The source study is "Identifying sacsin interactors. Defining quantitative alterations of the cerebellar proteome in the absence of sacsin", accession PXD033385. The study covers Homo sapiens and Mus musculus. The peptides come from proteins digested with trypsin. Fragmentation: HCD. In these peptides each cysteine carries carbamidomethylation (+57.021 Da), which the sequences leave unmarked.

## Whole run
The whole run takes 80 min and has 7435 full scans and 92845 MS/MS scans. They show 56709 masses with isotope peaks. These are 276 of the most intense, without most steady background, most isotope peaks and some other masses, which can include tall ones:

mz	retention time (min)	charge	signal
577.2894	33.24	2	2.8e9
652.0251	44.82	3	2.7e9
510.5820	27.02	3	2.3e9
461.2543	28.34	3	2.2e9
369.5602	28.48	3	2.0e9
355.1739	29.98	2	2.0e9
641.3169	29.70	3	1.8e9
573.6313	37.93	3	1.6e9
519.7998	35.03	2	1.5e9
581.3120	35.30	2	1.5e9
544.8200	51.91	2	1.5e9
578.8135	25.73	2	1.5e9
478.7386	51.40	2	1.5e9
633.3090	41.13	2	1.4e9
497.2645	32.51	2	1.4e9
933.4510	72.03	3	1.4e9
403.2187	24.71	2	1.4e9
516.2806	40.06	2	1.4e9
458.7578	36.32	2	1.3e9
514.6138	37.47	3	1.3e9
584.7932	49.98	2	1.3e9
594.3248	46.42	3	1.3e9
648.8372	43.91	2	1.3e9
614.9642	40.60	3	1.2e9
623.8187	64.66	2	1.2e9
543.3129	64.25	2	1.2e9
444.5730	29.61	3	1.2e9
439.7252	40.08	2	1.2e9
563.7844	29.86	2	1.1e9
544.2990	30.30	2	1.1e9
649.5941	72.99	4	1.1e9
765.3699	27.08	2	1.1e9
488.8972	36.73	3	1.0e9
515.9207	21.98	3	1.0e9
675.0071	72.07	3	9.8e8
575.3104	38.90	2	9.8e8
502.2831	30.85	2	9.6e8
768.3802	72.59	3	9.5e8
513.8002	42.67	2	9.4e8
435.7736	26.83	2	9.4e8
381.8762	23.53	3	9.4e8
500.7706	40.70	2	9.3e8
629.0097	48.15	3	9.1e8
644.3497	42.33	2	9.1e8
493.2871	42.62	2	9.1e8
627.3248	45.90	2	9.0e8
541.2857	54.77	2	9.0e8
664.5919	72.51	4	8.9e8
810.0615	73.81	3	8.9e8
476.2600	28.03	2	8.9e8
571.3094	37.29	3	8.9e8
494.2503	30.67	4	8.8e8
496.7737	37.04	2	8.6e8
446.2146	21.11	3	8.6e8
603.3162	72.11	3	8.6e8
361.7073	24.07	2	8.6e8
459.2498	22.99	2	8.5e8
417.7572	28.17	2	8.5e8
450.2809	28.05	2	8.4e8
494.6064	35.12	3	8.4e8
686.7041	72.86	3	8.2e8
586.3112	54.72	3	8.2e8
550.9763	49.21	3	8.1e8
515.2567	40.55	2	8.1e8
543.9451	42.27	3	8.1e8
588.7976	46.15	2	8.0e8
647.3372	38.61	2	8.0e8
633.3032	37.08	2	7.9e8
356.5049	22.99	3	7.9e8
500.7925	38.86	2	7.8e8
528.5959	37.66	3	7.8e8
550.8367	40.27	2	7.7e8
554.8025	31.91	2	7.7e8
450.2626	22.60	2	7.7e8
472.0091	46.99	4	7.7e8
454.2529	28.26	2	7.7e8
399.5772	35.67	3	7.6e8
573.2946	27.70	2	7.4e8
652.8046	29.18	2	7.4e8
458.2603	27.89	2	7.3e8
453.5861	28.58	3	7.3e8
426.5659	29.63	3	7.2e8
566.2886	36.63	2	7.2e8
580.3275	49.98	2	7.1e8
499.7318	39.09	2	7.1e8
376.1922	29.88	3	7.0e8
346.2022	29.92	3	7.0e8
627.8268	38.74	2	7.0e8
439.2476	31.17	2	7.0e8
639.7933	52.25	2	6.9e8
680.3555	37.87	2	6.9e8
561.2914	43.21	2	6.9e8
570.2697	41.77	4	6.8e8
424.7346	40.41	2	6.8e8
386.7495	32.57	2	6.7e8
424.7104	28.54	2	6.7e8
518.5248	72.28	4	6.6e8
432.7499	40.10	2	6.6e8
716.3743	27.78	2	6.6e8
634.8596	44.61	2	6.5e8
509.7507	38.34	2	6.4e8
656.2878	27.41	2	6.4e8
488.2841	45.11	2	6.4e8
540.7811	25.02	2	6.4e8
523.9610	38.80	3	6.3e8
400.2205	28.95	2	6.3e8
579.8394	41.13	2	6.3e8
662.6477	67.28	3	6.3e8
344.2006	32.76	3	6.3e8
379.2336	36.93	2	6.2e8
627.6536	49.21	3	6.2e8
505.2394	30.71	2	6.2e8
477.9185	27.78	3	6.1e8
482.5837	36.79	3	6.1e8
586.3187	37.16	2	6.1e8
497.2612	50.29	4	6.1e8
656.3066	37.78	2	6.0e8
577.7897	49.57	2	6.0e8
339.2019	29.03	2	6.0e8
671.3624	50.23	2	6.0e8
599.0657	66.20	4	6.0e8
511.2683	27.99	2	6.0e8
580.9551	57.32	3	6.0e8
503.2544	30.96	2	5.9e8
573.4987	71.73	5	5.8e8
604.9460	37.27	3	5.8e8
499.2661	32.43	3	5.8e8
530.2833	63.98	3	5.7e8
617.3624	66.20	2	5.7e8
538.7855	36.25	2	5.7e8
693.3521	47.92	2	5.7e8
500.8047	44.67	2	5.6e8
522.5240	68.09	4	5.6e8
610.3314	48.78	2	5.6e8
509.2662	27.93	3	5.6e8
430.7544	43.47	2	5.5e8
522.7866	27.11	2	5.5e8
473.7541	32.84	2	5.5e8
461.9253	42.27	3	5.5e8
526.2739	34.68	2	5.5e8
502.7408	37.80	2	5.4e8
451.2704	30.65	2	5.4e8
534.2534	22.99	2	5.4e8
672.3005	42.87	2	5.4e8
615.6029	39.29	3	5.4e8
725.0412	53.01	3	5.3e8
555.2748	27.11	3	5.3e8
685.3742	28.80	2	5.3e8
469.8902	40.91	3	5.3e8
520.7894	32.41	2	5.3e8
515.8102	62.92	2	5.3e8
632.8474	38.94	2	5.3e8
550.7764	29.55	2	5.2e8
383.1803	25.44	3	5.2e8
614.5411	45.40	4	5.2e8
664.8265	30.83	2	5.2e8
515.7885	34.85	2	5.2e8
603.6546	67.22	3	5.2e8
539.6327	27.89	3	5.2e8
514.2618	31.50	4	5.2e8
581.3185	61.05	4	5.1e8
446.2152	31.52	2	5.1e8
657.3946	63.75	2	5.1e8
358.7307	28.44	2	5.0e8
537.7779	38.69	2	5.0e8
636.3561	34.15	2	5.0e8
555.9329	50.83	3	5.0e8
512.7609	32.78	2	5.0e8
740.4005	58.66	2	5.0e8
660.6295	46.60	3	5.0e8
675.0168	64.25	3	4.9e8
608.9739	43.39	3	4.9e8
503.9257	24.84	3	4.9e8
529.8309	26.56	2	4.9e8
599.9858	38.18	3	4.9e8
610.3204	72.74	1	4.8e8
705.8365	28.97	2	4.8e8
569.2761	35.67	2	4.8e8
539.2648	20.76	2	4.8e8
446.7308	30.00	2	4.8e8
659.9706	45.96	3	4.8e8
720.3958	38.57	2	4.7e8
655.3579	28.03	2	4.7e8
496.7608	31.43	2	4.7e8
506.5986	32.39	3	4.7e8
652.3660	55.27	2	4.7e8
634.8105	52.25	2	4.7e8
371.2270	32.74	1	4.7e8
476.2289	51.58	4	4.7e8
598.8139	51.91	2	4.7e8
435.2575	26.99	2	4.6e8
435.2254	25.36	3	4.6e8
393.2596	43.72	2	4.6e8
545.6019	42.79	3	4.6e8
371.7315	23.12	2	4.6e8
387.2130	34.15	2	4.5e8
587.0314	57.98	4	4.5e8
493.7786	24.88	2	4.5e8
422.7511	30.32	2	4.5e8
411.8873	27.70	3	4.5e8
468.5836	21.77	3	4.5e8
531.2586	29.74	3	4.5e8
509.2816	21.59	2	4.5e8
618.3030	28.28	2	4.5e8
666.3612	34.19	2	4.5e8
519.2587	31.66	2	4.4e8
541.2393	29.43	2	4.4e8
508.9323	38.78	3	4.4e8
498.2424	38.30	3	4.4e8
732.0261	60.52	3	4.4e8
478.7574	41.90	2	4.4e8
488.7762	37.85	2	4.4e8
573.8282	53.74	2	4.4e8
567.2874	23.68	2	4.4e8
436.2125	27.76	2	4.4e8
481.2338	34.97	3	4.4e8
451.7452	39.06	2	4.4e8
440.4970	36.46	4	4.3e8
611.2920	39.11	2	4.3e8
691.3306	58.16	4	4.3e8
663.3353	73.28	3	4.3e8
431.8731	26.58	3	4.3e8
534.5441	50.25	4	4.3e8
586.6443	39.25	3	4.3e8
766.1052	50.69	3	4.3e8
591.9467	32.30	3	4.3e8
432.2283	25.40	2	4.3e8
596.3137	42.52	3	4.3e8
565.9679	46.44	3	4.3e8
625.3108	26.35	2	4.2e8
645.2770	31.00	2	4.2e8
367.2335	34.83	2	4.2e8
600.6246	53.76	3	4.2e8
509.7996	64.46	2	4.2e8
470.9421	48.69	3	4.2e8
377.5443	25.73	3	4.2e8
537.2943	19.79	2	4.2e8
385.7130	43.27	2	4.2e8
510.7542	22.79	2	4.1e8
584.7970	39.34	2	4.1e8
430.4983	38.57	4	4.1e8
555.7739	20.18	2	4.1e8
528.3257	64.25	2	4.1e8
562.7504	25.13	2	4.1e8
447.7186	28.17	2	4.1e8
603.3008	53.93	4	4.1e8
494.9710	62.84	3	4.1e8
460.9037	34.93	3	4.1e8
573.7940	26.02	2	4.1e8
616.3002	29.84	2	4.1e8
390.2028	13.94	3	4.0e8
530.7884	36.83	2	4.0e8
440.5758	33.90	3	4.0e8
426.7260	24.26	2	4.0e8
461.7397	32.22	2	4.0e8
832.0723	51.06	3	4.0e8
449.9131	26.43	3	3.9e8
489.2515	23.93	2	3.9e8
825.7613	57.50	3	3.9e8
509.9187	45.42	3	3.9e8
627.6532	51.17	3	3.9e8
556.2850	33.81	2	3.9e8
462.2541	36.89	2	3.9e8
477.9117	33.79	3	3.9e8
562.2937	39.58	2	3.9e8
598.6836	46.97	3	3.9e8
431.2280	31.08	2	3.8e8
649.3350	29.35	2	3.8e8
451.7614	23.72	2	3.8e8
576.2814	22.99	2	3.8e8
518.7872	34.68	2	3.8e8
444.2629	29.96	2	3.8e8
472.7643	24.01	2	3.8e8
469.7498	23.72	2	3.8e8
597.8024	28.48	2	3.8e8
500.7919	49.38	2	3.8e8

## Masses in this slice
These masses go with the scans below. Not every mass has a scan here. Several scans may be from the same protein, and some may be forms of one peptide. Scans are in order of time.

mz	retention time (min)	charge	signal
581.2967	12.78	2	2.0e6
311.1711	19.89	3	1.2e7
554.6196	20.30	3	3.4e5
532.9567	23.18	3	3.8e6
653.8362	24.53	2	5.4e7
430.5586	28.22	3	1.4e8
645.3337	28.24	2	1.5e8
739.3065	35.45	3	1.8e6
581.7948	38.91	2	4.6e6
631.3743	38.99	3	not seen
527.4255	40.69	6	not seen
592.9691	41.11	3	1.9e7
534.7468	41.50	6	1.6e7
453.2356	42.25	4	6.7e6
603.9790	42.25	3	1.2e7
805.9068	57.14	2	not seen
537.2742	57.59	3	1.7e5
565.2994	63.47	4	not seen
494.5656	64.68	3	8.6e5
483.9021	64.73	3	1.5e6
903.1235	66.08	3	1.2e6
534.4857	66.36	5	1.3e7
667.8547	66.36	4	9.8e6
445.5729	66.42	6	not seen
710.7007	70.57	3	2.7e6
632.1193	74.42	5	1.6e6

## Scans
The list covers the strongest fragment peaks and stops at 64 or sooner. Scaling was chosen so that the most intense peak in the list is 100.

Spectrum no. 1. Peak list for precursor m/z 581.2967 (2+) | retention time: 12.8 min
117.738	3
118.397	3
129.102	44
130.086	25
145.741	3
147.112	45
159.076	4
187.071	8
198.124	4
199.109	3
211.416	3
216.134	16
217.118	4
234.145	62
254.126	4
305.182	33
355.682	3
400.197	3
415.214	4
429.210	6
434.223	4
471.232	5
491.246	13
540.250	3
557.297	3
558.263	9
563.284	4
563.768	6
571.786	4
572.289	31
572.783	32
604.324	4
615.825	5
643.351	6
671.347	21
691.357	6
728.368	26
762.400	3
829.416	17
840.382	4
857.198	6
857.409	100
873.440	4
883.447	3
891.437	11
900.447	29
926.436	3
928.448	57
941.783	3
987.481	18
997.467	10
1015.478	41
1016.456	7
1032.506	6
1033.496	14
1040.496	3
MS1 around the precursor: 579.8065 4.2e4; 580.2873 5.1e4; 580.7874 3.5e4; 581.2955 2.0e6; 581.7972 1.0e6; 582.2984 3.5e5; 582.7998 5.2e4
Peak assignments: 857.409 [b8], 234.145 [y2], 928.448 [b9], 147.112 [y1], 129.102 [y1-18], 1015.478 [b10], 305.182 [y3], 572.783 [precursor-17^2], 572.289 [precursor-18^2], 900.447 [a9], 728.368 [b7], 130.086 [y1-17], 671.347 [b6], 987.481 [a10], 829.416 [a8], 216.134 [y2-18], 491.246 [y5], 891.437 [y9], 997.467 [b10-18], 558.263 [b5], 187.071 [int. GE], 643.351 [a6], 429.210 [b8^2], 691.357 [y7], 471.232 [b4], 840.382 [b8-17], 254.126 [b2-17], 217.118 [y2-17], 873.440 [y9-18], 159.076 [int. AS], 604.324 [y6], 434.223 [y4], 400.197 [b3], 762.400 [y8], 540.250 [b5-18], 355.682 [b7-18^2]
Candidate: NREASLGEASK
Probability: 99%

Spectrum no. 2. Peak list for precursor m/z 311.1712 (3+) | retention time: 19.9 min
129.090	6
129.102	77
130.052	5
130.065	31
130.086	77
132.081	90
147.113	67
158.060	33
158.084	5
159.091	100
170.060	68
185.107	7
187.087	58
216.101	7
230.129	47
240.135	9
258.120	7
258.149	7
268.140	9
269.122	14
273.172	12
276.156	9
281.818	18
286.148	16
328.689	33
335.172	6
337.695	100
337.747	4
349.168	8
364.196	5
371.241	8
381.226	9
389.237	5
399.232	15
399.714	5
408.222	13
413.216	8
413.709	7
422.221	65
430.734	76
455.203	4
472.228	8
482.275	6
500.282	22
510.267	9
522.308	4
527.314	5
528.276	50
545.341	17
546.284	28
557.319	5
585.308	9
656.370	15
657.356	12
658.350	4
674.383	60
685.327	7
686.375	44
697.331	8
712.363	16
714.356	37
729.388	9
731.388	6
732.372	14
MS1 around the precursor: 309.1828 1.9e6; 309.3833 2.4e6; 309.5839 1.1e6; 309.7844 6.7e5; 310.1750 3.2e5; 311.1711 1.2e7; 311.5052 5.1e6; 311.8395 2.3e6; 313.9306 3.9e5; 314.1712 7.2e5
Peak assignments: 337.695 [y5^2], 159.091 [immonium W], 130.086 [y1-17], 129.102 [y1-18], 430.734 [y6^2], 147.113 [y1], 422.221 [y6-17^2], 674.383 [y5], 528.276 [int. ERLE], 230.129 [a2], 328.689 [y5-18^2], 545.341 [y4], 286.148 [int. ER], 399.232 [int. ERL], 656.370 [y5-18], 657.356 [y5-17], 273.172 [y4^2], 381.226 [int. ERL-18], 276.156 [y2], 268.140 [int. ER-18], 472.228 [int. WER], 258.120 [b2], 389.237 [y3]
Candidate: AWERLEK
Probability: 99%

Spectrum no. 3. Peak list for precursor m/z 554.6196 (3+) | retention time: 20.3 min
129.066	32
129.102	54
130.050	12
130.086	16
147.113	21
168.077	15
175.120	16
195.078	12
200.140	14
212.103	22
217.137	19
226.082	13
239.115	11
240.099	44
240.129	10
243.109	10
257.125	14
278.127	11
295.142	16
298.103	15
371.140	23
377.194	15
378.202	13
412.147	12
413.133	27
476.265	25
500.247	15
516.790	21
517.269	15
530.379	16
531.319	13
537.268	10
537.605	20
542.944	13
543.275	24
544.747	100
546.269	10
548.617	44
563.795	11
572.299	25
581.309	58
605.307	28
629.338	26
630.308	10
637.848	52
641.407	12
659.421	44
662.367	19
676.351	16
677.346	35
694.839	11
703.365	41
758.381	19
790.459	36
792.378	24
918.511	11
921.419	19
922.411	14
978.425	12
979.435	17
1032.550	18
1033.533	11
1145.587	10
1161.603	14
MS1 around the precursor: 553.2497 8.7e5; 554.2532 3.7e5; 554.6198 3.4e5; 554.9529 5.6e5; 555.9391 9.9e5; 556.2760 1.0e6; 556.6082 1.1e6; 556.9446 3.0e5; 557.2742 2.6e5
Peak assignments: 581.309 [y9^2], 129.102 [y1-18], 637.848 [y10^2], 548.617 [precursor-18^3], 240.099 [b2-17], 659.421 [y5], 703.365 [y11^2], 790.459 [y6], 629.338 [y10-17^2], 572.299 [y9-18^2], 371.140 [b3-17], 147.113 [y1], 516.790 [y8^2], 758.381 [b12^2], 1032.550 [y8], 530.379 [y4], 130.086 [y1-17], 1161.603 [y9], 257.125 [b2], 641.407 [y5-18], 239.115 [b2-18], 918.511 [y7], 243.109 [int. NQ]
Candidate: QQMLENQMEVRKK
Probability: 99%

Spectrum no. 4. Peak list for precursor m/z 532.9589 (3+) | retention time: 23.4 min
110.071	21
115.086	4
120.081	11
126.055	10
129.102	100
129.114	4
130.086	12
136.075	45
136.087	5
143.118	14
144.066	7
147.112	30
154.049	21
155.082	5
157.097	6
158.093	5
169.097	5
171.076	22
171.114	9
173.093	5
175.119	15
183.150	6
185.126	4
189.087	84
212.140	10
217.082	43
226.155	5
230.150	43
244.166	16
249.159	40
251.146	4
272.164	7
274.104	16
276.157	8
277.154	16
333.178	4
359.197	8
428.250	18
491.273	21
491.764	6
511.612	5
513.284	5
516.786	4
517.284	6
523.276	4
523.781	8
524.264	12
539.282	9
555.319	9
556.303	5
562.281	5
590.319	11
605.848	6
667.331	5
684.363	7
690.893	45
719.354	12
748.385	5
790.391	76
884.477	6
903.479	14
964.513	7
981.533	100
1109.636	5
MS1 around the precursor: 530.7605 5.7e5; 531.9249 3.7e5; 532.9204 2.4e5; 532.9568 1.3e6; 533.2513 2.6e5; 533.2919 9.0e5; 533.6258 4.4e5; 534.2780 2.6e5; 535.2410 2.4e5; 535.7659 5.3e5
Peak assignments: 129.102 [y1-18], 981.533 [y9], 189.087 [a2], 690.893 [y13^2], 230.150 [int. TK], 217.082 [b2], 147.112 [y1], 491.273 [y9^2], 428.250 [y4], 274.104 [b3], 244.166 [y2], 143.118 [int. GI-28], 130.086 [y1-17], 212.140 [int. TK-18], 171.114 [int. GI], 555.319 [y10^2], 539.282 [y5-17], 964.513 [y9-17], 684.363 [y6], 884.477 [y8], 605.848 [y11^2], 157.097 [y3-18^2], 226.155 [y2-18], 556.303 [y5], 1109.636 [y10], 667.331 [y6-17]
Candidate: SEGITKPSLQQPSPK
Probability: 99%
Likely also present: YLAEVASGEK, charge 2, m/z 533.77; its peaks: 276.157 [y2], 277.154 [b2], 333.178 [y3], 719.354 [y7], 790.391 [y8], 903.479 [y9]

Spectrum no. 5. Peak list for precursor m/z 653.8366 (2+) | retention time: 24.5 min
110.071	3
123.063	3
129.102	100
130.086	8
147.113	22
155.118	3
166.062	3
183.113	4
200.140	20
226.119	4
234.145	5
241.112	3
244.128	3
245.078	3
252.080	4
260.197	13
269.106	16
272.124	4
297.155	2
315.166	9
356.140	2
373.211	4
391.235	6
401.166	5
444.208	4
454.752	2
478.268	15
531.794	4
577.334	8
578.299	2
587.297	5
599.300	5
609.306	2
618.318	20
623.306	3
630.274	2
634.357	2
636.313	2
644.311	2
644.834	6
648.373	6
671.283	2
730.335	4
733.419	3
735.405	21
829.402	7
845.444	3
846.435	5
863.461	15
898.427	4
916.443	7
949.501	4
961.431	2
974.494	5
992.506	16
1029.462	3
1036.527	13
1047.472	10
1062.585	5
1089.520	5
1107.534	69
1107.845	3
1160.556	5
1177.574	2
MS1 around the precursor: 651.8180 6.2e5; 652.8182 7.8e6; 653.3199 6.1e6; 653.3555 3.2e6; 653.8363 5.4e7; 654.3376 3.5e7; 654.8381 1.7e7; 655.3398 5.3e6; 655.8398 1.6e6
Peak assignments: 129.102 [y1-18], 1107.534 [y10], 147.113 [y1], 735.405 [y7], 618.318 [y11^2], 200.140 [b2], 992.506 [y9], 863.461 [y8], 478.268 [y4], 260.197 [y2], 1047.472 [b10], 315.166 [b3], 130.086 [y1-17], 577.334 [y5], 916.443 [b9], 829.402 [b8], 648.373 [y6], 644.834 [precursor-18^2], 391.235 [y3], 846.435 [y8-17], 1160.556 [b11], 1089.520 [y10-18], 974.494 [y9-18], 444.208 [b4], 898.427 [b9-18], 183.113 [b2-17], 730.335 [b7], 1029.462 [b10-18], 244.128 [int. KD], 245.078 [int. DE], 297.155 [b3-18], 609.306 [y11-18^2]
Candidate: AKDEQSAVSMLK
Probability: 99%
Likely also present: MHSSEVGPFVSK, charge 2, m/z 652.82; its peaks: 234.145 [y2], 269.106 [b2], 356.140 [b3], 634.357 [y6], 671.283 [b6], 733.419 [y7], 949.501 [y9], 1036.527 [y10]

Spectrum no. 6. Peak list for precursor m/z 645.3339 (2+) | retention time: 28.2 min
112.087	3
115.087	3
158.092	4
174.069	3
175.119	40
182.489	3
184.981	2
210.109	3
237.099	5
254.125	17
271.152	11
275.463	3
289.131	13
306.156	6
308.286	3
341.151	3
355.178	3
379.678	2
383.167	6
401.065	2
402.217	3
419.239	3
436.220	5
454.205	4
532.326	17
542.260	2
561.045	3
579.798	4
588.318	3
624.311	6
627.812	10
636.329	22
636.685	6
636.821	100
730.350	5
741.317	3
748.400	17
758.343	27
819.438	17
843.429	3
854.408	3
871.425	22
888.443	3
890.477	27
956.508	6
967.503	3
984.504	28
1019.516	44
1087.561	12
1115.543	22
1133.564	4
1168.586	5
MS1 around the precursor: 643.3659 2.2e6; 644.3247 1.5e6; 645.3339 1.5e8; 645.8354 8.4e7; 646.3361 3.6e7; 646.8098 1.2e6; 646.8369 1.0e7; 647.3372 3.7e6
Peak assignments: 636.821 [precursor-17^2], 1019.516 [y9], 175.119 [y1], 984.504 [b9], 758.343 [b7], 890.477 [y8], 871.425 [b8], 636.329 [precursor-18^2], 1115.543 [b10], 532.326 [y4], 748.400 [y6], 819.438 [y7], 254.125 [b2-17], 289.131 [y2-17], 1087.561 [a10], 271.152 [b2], 306.156 [y2], 956.508 [a9], 383.167 [b3-17], 436.220 [b8^2], 730.350 [a7], 158.092 [y1-17], 579.798 [y10-17^2], 454.205 [b4-17], 588.318 [y10^2], 741.317 [b7-17], 843.429 [a8], 854.408 [b8-17], 402.217 [y3-17], 967.503 [b9-17], 419.239 [y3], 112.087 [immonium R-17], 542.260 [b5], 379.678 [b7^2]
Candidate: NREAASELLMR
Probability: 99%

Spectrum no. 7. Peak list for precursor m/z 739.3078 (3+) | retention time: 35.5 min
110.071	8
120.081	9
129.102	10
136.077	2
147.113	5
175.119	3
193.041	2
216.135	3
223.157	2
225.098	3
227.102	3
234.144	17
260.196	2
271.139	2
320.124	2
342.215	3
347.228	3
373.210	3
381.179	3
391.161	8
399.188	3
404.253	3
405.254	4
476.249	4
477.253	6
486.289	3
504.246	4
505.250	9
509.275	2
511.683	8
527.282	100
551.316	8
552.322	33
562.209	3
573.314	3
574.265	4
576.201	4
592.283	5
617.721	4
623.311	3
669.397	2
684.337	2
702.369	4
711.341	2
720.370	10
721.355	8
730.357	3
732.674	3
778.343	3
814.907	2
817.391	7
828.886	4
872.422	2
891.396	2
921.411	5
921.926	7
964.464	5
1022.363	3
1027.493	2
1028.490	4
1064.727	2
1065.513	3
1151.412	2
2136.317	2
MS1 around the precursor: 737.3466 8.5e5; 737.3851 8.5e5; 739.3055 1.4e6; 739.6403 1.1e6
Peak assignments: 129.102 [y1-18], 120.081 [immonium F], 511.683 [b8^2], 110.071 [immonium H], 817.391 [y7], 147.113 [y1], 964.464 [y8], 702.369 [y6], 617.721 [b10-18^2], 576.201 [b9^2], 486.289 [y4], 573.314 [y5], 1065.513 [y9], 1022.363 [b8], 225.098 [b2], 260.196 [y2], 1151.412 [b9]
Candidate: HSWHDEDDETFDESPELK
Probability: 99%

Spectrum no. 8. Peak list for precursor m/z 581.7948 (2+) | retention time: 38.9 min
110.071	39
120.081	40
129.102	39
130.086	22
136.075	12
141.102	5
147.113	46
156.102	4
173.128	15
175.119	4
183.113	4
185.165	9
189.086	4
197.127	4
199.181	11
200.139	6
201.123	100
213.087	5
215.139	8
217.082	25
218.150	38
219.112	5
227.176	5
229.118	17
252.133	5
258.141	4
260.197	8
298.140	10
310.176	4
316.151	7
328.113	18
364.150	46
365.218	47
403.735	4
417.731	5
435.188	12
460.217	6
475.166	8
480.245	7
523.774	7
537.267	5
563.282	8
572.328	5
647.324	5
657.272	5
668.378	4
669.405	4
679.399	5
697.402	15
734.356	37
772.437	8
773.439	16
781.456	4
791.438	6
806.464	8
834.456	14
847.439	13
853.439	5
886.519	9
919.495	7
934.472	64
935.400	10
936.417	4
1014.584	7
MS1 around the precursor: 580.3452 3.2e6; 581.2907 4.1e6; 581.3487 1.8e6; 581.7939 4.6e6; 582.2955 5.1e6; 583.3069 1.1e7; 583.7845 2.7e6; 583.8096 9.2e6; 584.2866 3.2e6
Peak assignments: 201.123 [a2], 934.472 [y8], 147.113 [y1], 129.102 [y1-18], 734.356 [y6], 130.086 [y1-17], 229.118 [b2], 847.439 [y7], 298.140 [b3-18], 260.197 [y2], 475.166 [int. SEEE], 316.151 [b3], 647.324 [y5]
Candidate: DISISEEEIK
Probability: 99%

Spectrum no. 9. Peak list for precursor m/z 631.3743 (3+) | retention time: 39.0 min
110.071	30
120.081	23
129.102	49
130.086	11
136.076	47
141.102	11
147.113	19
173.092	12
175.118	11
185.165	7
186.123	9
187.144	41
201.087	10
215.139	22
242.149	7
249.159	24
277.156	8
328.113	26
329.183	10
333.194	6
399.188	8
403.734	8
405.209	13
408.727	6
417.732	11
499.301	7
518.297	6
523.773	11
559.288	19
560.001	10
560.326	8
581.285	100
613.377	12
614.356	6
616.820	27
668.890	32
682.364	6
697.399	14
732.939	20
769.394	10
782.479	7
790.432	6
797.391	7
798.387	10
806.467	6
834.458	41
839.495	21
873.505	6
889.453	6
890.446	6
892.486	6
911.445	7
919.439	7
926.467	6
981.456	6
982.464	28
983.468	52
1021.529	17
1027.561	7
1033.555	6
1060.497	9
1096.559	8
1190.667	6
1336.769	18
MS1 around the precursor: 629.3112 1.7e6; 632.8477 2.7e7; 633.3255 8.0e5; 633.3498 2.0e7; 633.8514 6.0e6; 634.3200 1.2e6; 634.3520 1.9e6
Peak assignments: 129.102 [y1-18], 187.144 [a2], 668.890 [y11^2], 110.071 [immonium H], 120.081 [immonium F], 215.139 [b2], 839.495 [y14^2], 732.939 [y12^2], 147.113 [y1], 1336.769 [y11], 130.086 [y1-17], 329.183 [b3], 560.001 [y14^3], 1027.561 [y8], 782.479 [y13^2], 873.505 [b15^2]
Candidate: TLNVKPLVTHRFPLEK
Probability: 90%

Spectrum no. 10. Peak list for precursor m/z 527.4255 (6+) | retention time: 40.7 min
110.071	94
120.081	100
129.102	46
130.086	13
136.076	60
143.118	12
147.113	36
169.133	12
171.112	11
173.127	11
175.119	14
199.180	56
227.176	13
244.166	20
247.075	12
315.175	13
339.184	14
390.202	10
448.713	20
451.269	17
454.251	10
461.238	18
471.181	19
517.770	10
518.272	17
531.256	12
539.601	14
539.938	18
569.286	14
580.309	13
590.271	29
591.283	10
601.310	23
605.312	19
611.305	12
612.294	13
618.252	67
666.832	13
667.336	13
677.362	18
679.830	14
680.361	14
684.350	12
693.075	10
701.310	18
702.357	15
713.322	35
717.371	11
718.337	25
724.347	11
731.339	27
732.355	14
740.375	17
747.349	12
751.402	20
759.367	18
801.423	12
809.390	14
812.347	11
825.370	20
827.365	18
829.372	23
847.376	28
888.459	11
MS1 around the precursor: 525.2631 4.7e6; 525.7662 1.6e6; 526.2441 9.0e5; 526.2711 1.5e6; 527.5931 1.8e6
Peak assignments: 120.081 [immonium F], 110.071 [immonium H], 136.076 [immonium Y], 129.102 [y1-18], 147.113 [y1], 244.166 [y2], 448.713 [b8^2], 759.367 [b7], 518.272 [y8^2], 569.286 [b11^2], 679.830 [y11^2], 130.086 [y1-17], 315.175 [b3], 531.256 [b5], 611.305 [y10^2]
Candidate: RGTESLDHLAGLSHYYHADTSYRHFPK picked at isotope +1
Probability: 90%

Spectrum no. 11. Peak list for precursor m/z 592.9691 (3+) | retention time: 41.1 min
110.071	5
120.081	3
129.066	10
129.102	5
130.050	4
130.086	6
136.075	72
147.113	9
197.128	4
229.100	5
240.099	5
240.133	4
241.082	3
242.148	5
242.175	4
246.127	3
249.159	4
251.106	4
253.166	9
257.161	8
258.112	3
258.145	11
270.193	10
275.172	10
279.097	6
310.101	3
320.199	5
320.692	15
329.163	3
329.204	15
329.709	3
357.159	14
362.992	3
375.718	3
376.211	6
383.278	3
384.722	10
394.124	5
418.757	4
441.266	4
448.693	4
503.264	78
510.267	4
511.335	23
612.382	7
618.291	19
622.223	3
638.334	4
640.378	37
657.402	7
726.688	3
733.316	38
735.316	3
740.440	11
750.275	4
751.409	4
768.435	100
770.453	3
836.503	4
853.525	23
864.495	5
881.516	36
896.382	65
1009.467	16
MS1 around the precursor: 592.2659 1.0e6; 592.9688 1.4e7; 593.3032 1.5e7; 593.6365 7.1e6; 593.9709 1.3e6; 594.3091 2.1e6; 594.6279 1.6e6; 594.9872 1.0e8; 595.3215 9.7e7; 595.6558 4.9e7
Peak assignments: 768.435 [b6], 503.264 [y4], 136.075 [immonium Y], 896.382 [y7], 733.316 [y6], 640.378 [b5], 881.516 [b7], 853.525 [a7], 511.335 [b4], 618.291 [y5], 1009.467 [y8], 320.692 [b5^2], 357.159 [int. PMQ], 258.145 [y2-17], 740.440 [a6], 275.172 [y2], 384.722 [b6^2], 270.193 [b2], 253.166 [b2-17], 147.113 [y1], 257.161 [y2-18], 612.382 [a5], 376.211 [b6-17^2], 130.086 [y1-17], 279.097 [int. YD], 129.102 [y1-18], 394.124 [int. YDD], 864.495 [b7-17], 242.148 [int. LQ], 229.100 [int. PM], 448.693 [y7^2], 441.266 [b7^2], 751.409 [b6-17], 375.718 [b6-18^2], 383.278 [b3]
Candidate: IRLQEQIYDDPMQK
Probability: 99%

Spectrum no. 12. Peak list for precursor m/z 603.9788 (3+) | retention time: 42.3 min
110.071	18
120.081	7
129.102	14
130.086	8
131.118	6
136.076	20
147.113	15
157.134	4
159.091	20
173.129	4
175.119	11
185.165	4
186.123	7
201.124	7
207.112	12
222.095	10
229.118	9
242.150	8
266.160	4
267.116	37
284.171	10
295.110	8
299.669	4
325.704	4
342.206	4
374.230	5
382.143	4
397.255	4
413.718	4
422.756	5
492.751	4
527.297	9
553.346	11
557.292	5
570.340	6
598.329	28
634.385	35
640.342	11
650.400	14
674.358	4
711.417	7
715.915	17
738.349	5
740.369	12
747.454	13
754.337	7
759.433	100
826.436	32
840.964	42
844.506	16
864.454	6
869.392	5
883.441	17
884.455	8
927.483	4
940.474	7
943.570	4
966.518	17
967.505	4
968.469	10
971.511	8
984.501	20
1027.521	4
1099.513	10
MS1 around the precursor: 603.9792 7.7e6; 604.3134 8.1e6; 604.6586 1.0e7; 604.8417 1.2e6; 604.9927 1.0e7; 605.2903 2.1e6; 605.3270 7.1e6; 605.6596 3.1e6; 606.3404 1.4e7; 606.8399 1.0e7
Peak assignments: 826.436 [b7], 598.329 [b5], 159.091 [immonium W], 984.501 [b9], 110.071 [immonium H], 966.518 [b9-18], 883.441 [y7], 147.113 [y1], 129.102 [y1-18], 640.342 [y5], 284.171 [y2], 1099.513 [y9], 527.297 [b4], 130.086 [y1-17], 711.417 [b6], 266.160 [y2-18], 413.718 [b7^2], 492.751 [b9^2], 397.255 [y3], 927.483 [b8], 299.669 [b5^2]
Candidate: Q(deam)RLQALDTGWNELHK
Probability: 60%
Other candidates: QRLQ(deam)ALDTGWNELHK (30%)
The peaks do not settle the modification site.

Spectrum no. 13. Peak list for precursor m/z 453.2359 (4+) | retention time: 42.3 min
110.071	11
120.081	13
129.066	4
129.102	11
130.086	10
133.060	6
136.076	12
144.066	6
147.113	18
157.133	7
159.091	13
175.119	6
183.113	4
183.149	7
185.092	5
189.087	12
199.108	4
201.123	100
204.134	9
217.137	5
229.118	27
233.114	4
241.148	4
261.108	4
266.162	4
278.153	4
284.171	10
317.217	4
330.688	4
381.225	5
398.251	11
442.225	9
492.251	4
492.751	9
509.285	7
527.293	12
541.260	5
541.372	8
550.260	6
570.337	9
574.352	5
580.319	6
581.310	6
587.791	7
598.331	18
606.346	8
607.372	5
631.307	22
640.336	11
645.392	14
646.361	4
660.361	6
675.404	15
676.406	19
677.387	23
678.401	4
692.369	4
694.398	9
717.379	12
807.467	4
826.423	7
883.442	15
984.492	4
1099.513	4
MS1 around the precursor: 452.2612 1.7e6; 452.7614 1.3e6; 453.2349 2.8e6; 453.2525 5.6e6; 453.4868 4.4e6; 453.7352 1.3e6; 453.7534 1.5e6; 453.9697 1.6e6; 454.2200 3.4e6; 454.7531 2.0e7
Peak assignments: 598.331 [b5], 147.113 [y1], 883.442 [y7], 159.091 [immonium W], 527.293 [b4], 398.251 [b3], 129.102 [y1-18], 110.071 [immonium H], 640.336 [y5], 284.171 [y2], 130.086 [y1-17], 570.337 [a5], 442.225 [y7^2], 492.751 [b9^2], 826.423 [y6], 509.285 [b4-18], 550.260 [y9^2], 580.319 [b5-18], 581.310 [b5-17], 381.225 [b3-17], 541.260 [y9-18^2], 1099.513 [y9], 266.162 [y2-18]
Candidate: QRLQ(deam)ALDTGWNELHK
Probability: 85%
Other candidates: Q(deam)RLQALDTGWNELHK (15%)
The peaks do not settle the modification site.

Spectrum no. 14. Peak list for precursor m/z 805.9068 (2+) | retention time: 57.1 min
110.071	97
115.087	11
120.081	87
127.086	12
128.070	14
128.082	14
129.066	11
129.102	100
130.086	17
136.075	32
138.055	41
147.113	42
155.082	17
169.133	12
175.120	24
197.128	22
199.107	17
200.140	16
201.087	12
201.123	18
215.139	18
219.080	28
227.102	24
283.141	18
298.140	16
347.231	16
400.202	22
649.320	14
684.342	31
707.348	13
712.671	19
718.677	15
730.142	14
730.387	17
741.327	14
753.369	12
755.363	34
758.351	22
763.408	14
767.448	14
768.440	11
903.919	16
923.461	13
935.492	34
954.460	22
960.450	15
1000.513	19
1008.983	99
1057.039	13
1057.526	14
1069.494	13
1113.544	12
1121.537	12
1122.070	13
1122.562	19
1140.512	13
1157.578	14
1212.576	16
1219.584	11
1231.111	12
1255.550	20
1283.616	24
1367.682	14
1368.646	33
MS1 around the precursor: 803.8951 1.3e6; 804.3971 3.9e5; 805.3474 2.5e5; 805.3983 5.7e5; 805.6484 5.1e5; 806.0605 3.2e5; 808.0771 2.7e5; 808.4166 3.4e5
Peak assignments: 129.102 [y1-18], 147.113 [y1], 1368.646 [y12], 136.075 [immonium Y], 954.460 [y8], 1255.550 [y11], 130.086 [y1-17], 649.320 [y5], 1069.494 [y9], 1140.512 [y10], 1219.584 [b11]
Candidate: KLLDADAAYEELMK picked at isotope +1
Probability: 90%

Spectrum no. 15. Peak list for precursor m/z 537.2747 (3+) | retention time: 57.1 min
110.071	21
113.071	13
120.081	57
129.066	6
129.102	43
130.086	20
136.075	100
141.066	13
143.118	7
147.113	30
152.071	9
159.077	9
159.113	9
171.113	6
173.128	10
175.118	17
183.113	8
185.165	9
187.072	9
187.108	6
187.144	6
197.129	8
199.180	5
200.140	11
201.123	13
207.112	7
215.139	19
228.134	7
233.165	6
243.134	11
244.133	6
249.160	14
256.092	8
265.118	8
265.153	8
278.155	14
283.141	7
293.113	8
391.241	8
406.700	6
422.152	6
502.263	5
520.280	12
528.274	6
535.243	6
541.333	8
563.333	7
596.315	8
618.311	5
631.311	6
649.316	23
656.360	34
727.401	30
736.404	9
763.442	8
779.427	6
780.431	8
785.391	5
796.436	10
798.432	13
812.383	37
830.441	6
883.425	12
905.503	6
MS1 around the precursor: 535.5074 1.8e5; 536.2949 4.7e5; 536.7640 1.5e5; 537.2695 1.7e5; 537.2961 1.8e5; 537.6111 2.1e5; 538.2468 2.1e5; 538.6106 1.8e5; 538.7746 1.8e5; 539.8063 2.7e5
Peak assignments: 136.075 [immonium Y], 129.102 [y1-18], 812.383 [y6], 656.360 [b6], 727.401 [b7], 147.113 [y1], 649.316 [y5], 130.086 [y1-17], 215.139 [int. EL-28], 278.155 [y2], 798.432 [b8], 520.280 [y4], 883.425 [y7], 243.134 [int. EL], 187.072 [int. DA], 159.077 [int. DA-28], 391.241 [y3], 265.118 [int. YE-28], 293.113 [int. YE], 541.333 [b5], 780.431 [b8-18], 406.700 [y6^2], 631.311 [y5-18], 535.243 [y9^2], 502.263 [y4-18]
Candidate: KLLDADAAYEELMK
Probability: 99%

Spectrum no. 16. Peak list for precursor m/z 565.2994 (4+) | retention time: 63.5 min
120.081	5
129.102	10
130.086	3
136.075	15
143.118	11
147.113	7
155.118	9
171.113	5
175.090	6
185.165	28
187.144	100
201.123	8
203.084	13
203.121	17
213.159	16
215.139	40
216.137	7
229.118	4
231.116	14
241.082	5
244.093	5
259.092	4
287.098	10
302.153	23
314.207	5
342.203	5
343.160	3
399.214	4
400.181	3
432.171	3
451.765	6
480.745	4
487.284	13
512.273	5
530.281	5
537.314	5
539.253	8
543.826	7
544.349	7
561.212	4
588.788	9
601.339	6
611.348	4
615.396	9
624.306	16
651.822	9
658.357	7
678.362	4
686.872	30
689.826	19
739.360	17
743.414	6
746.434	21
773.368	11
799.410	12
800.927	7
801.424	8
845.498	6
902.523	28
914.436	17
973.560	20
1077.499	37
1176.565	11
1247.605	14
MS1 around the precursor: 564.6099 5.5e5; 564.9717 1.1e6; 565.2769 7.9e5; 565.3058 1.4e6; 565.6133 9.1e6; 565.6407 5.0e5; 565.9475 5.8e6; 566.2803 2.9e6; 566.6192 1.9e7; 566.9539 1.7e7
Peak assignments: 686.872 [y13^2], 185.165 [a2], 902.523 [y8], 302.153 [int. VMA], 746.434 [y6], 973.560 [y9], 213.159 [b2], 487.284 [y9^2], 773.368 [b7], 129.102 [y1-18], 287.098 [int. GND], 615.396 [y5], 801.424 [y15^2 isotope], 658.357 [y12^2], 800.927 [y15^2], 543.826 [y10^2], 216.137 [y3^2], 147.113 [y1], 601.339 [y11^2], 845.498 [y7], 451.765 [y8^2], 743.414 [y14^2], 530.281 [b5], 314.207 [a3], 342.203 [b3], 512.273 [b5-18], 678.362 [y13-17^2], 343.160 [int. NDL], 130.086 [y1-17], 400.181 [int. DLGN], 432.171 [int. STQD]
Candidate: VIESTQDLGNDLAGVMALQRK
Probability: 99%
Likely also present: TLVMAVYDFDRFSK, charge 3, m/z 564.62; its peaks: 215.139 [b2], 537.314 [y4], 799.410 [y6], 914.436 [y7], 1077.499 [y8], 1176.565 [y9], 1247.605 [y10]

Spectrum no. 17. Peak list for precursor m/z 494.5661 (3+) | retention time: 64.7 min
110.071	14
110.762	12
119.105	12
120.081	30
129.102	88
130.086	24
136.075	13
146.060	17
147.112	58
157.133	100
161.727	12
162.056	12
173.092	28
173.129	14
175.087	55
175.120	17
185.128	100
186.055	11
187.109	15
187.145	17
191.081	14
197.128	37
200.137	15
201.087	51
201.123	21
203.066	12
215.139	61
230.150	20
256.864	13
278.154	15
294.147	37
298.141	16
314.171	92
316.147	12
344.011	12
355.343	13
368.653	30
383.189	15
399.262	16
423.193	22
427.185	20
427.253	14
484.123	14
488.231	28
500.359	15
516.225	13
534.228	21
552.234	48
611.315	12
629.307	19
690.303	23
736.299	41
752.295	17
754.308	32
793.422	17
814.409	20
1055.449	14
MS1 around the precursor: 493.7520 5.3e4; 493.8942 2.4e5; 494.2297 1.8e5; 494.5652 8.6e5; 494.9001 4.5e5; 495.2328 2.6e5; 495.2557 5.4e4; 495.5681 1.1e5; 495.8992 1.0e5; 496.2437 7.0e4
Peak assignments: 185.128 [b2], 157.133 [a2], 314.171 [b3], 129.102 [y1-18], 147.112 [y1], 201.087 [int. AE], 552.234 [y4], 736.299 [y5-18], 294.147 [y2], 754.308 [y5], 368.653 [y5-18^2], 173.092 [int. AE-28], 488.231 [y4-64], 130.086 [y1-17], 423.193 [y3], 201.123 [int. IS], 534.228 [y4-18], 427.185 [y6^2], 230.150 [y2-64], 629.307 [b6], 399.262 [a4], 1055.449 [y8], 173.129 [int. IS-28], 427.253 [b4], 611.315 [b6-18], 203.066 [int. SD]
Candidate: LAEISDVW(ox)EEM(ox)K
Probability: 90%

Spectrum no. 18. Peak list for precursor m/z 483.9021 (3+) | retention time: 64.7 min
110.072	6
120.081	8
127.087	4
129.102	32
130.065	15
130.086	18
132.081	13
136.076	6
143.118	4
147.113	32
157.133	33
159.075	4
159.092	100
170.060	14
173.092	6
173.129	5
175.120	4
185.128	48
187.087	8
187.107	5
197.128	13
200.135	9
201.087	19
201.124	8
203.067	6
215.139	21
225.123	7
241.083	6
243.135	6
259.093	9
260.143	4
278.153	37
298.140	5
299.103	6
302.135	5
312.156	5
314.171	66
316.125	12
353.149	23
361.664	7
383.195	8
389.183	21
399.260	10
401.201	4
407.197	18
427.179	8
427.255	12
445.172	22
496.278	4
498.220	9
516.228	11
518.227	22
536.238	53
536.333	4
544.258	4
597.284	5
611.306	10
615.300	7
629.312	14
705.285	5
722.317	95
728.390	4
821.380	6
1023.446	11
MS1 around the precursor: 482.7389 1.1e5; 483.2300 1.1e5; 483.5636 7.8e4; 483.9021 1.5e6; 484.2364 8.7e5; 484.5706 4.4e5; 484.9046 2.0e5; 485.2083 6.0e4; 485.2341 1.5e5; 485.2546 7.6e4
Relative to scan 17, this peptide measures about 31.99 Da lighter. Shared peaks include that scan's b2, b3, b4, b6 and y1. Shifted by that mass: scan 17's y5 to 722.317, y8 to 1023.446.
Peak assignments: 159.092 [immonium W], 722.317 [y5], 314.171 [b3], 536.238 [y4], 185.128 [b2], 278.153 [y2], 157.133 [a2], 129.102 [y1-18], 147.113 [y1], 353.149 [y5-17^2], 445.172 [int. WEE], 518.227 [y4-18], 389.183 [y3-18], 215.139 [int. EI-28], 201.087 [int. AE], 130.086 [y1-17], 407.197 [y3], 629.312 [b6], 427.255 [b4], 1023.446 [y8], 611.306 [b6-18], 399.260 [a4], 259.093 [int. EE], 201.124 [int. IS], 225.123 [int. EI-18], 361.664 [y5^2], 243.135 [int. EI], 821.380 [y6], 203.067 [int. SD], 241.083 [int. EE-18], 173.092 [int. AE-28], 705.285 [y5-17], 302.135 [int. SDV], 173.129 [int. IS-28], 496.278 [b5-18], 260.143 [y2-18], 728.390 [b7], 401.201 [int. AEIS]
Candidate: LAEISDVWEEMK
Probability: 99%

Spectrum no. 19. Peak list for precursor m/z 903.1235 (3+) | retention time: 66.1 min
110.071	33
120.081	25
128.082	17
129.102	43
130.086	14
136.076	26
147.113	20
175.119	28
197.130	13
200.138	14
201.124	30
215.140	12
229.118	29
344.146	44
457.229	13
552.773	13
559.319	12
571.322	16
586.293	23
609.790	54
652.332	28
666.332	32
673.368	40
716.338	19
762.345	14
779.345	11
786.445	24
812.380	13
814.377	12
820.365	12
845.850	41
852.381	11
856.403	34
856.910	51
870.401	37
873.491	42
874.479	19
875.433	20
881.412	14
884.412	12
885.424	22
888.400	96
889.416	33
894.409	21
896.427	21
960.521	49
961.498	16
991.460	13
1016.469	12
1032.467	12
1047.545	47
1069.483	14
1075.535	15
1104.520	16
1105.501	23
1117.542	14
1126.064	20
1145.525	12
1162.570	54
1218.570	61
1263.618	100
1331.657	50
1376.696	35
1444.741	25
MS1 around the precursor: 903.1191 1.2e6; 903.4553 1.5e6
Peak assignments: 1263.618 [y12], 1218.570 [b10], 1162.570 [y11], 609.790 [b10^2], 1331.657 [b11], 1047.545 [y10], 344.146 [b3], 673.368 [y6], 1376.696 [y13], 666.332 [b11^2], 201.124 [a2], 229.118 [b2], 175.119 [y1], 120.081 [immonium F], 1444.741 [b12], 786.445 [y7], 586.293 [b5-18], 1126.064 [y20^2], 1104.520 [b9], 197.130 [int. IT-18], 552.773 [b9^2], 457.229 [b4], 215.140 [int. IT], 559.319 [y5]
Candidate: IDDIFERSQNIITDSSSLNAEAIR
Probability: 99%

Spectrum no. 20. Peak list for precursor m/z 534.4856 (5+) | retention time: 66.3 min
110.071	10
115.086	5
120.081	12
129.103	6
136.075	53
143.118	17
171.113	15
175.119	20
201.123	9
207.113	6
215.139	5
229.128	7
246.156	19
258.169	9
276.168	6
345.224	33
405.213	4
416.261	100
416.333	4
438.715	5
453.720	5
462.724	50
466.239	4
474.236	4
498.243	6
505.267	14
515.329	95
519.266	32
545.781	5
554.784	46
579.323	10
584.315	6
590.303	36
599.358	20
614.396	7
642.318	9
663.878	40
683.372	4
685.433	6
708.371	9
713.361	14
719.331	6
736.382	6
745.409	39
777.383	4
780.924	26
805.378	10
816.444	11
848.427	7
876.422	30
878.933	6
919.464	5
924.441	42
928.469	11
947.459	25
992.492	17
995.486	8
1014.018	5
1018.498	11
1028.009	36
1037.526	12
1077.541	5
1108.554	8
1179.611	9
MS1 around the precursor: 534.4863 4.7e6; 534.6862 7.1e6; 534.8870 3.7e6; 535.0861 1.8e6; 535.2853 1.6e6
Peak assignments: 416.261 [y4], 515.329 [y5], 136.075 [immonium Y], 462.724 [b8^2], 554.784 [b10^2], 924.441 [b8], 663.878 [y12^2], 745.409 [y13^2], 1028.009 [b18^2], 590.303 [b11^2], 345.224 [y3], 519.266 [b9^2], 780.924 [y14^2], 599.358 [y11^2], 175.119 [y1], 246.156 [y2], 143.118 [int. AV-28], 992.492 [b17^2], 171.113 [int. AV], 1037.526 [b9], 928.469 [b16^2], 816.444 [y15^2], 579.323 [b5], 110.071 [immonium H], 258.169 [y5^2], 708.371 [b6], 1108.554 [b10], 229.128 [y2-17], 614.396 [y6], 878.933 [b15^2], 685.433 [y7], 545.781 [b10-18^2], 453.720 [b8-18^2], 1077.541 [b19^2], 919.464 [b16-18^2], 405.213 [b7^2], 466.239 [b4]
Candidate: KHEAIETDIAAYEERVQAVVAVAR
Probability: 99%

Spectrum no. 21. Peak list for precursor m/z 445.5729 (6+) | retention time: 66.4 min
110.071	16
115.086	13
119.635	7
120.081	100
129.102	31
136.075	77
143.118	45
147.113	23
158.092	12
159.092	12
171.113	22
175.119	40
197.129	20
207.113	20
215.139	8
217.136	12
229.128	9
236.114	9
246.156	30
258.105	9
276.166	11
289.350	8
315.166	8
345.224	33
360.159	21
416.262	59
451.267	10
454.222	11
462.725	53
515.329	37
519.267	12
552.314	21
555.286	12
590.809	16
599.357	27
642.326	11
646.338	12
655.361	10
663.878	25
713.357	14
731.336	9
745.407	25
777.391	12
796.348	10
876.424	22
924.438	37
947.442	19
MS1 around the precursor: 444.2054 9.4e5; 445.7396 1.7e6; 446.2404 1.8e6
The same neutral mass as scan 20, in a different charge state and at about the same time. Shared peaks include scan 20's y1, y2, y3, y4, y5, y11^2, y12^2 and y13^2.
Peak assignments: 136.075 [immonium Y], 416.262 [y4], 462.725 [b8^2], 143.118 [int. AV-28], 175.119 [y1], 515.329 [y5], 924.438 [b8], 345.224 [y3], 246.156 [y2], 599.357 [y11^2], 745.407 [y13^2], 663.878 [y12^2], 171.113 [int. AV], 110.071 [immonium H], 158.092 [y1-17], 519.267 [b9^2], 655.361 [y12-17^2], 229.128 [y2-17]
Candidate: KHEAIETDIAAYEERVQAVVAVAR
Probability: 90%

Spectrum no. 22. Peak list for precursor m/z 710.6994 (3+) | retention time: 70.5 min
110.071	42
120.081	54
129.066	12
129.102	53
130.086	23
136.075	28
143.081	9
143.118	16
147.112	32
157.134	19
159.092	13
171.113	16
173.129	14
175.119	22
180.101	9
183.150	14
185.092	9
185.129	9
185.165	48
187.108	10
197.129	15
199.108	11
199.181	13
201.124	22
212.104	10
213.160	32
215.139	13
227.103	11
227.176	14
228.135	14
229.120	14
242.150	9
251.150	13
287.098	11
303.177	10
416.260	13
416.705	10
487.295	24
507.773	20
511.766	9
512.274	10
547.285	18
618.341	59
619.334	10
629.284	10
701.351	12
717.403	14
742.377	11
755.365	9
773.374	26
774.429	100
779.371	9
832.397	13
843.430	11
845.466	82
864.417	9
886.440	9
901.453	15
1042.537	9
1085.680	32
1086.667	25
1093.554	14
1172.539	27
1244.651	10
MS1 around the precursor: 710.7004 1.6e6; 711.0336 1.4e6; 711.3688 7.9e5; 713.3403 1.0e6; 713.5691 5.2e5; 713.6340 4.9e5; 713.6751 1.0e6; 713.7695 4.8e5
Relative to scan 16, the neutral mass is about 128.09 Da lighter. Shared peaks include scan 16's b2 and b7. Moved by the same mass: scan 16's y5 to 487.295 (y4 here), y6 to 618.341 (y5 here), y7 to 717.403 (y6 here), y8 to 774.429 (y7 here), y9 to 845.466 (y8 here).
Peak assignments: 774.429 [y7], 845.466 [y8], 618.341 [y5], 185.165 [a2], 213.160 [b2], 1172.539 [b11], 773.374 [b7], 487.295 [y4], 175.119 [y1], 228.135 [int. AGV], 717.403 [y6], 416.260 [y3], 287.098 [int. GND], 303.177 [y2], 512.274 [b5-18], 1244.651 [y12], 242.150 [int. LAG], 755.365 [b7-18], 886.440 [b8]
Candidate: VIESTQDLGNDLAGVMALQR
Probability: 99%

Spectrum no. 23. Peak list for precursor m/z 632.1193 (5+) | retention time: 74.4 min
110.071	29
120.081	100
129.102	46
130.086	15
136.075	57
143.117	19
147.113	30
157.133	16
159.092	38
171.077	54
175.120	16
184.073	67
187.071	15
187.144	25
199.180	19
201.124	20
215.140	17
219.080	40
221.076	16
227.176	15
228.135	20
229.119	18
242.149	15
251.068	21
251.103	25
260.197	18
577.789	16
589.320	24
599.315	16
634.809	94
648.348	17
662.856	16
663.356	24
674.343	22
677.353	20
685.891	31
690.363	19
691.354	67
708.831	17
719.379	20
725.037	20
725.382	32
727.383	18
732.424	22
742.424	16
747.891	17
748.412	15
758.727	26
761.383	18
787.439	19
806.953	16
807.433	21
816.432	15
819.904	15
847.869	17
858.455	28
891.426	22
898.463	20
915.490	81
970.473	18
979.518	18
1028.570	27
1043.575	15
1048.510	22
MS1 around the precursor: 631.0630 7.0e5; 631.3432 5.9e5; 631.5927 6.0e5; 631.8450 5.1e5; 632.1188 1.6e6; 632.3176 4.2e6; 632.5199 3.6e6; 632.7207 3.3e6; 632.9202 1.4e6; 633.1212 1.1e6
Peak assignments: 120.081 [immonium F], 129.102 [y1-18], 159.092 [immonium W], 147.113 [y1], 110.071 [immonium H], 187.144 [y3^2], 589.320 [b10^2], 663.356 [b11^2 isotope], 260.197 [y2], 599.315 [b5], 662.856 [b11^2], 130.086 [y1-17]
Candidate: RLEEASLLHQFQADADDIDAWMLDILK
Probability: 90%

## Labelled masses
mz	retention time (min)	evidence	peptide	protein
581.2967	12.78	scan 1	NREASLGEASK	Sptbn1
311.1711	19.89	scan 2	AWERLEK	Sptbn1 (or a close relative)
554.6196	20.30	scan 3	QQMLENQMEVRKK	Sptbn1
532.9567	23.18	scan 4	SEGITKPSLQQPSPK	Pclo
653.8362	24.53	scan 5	AKDEQSAVSMLK	Sptbn1
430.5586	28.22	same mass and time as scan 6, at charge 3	NREAASELLMR	Sptbn1
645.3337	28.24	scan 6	NREAASELLMR	Sptbn1
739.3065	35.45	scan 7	HSWHDEDDETFDESPELK	Pclo
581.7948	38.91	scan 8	DISISEEEIK	Pclo
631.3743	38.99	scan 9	TLNVKPLVTHRFPLEK	Sord
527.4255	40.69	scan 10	RGTESLDHLAGLSHYYHADTSYRHFPK picked at isotope +1	Pclo
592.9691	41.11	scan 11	IRLQEQIYDDPMQK	Pclo
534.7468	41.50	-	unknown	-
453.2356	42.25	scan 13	QRLQ(deam)ALDTGWNELHK (site uncertain)	Sptbn1
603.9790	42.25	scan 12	Q(deam)RLQALDTGWNELHK (site uncertain)	Sptbn1
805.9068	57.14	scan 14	KLLDADAAYEELMK picked at isotope +1	Pclo
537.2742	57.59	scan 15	KLLDADAAYEELMK	Pclo
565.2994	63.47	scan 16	VIESTQDLGNDLAGVMALQRK	Sptbn1
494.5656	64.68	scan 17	LAEISDVW(ox)EEM(ox)K	Sptbn1
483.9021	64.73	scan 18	LAEISDVWEEMK	Sptbn1
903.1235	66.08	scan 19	IDDIFERSQNIITDSSSLNAEAIR	Sptbn1
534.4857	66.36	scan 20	KHEAIETDIAAYEERVQAVVAVAR	Sptbn1
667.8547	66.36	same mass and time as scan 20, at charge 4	KHEAIETDIAAYEERVQAVVAVAR	Sptbn1
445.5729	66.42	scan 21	KHEAIETDIAAYEERVQAVVAVAR	Sptbn1
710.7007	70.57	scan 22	VIESTQDLGNDLAGVMALQR	Sptbn1
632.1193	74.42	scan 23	RLEEASLLHQFQADADDIDAWMLDILK	Sptbn1

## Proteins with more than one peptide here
- Scans 1, 2, 3, 5, 6, 12, 13, 16, 17, 18, 19, 20, 21, 22 and 23: 12 peptides of Spectrin beta chain, non-erythrocytic 1 (Sptbn1, Q62261). These scans cover residues 395-401, 463-486, 739-765, 977-997, 1037-1048, 1053-1063, 1142-1156, 1260-1270, 1422-1434, 1541-1564 and 1621-1632 of its 2363 residues. 1 of the peptides could also come from a close relative.
- Scans 4, 7, 8, 10, 11, 14 and 15: 6 peptides of Protein piccolo (Pclo, Q9QYX7). These scans cover residues 200-214, 1396-1405, 1562-1579, 1928-1941, 1992-2005 and 4062-4088 of its 5068 residues.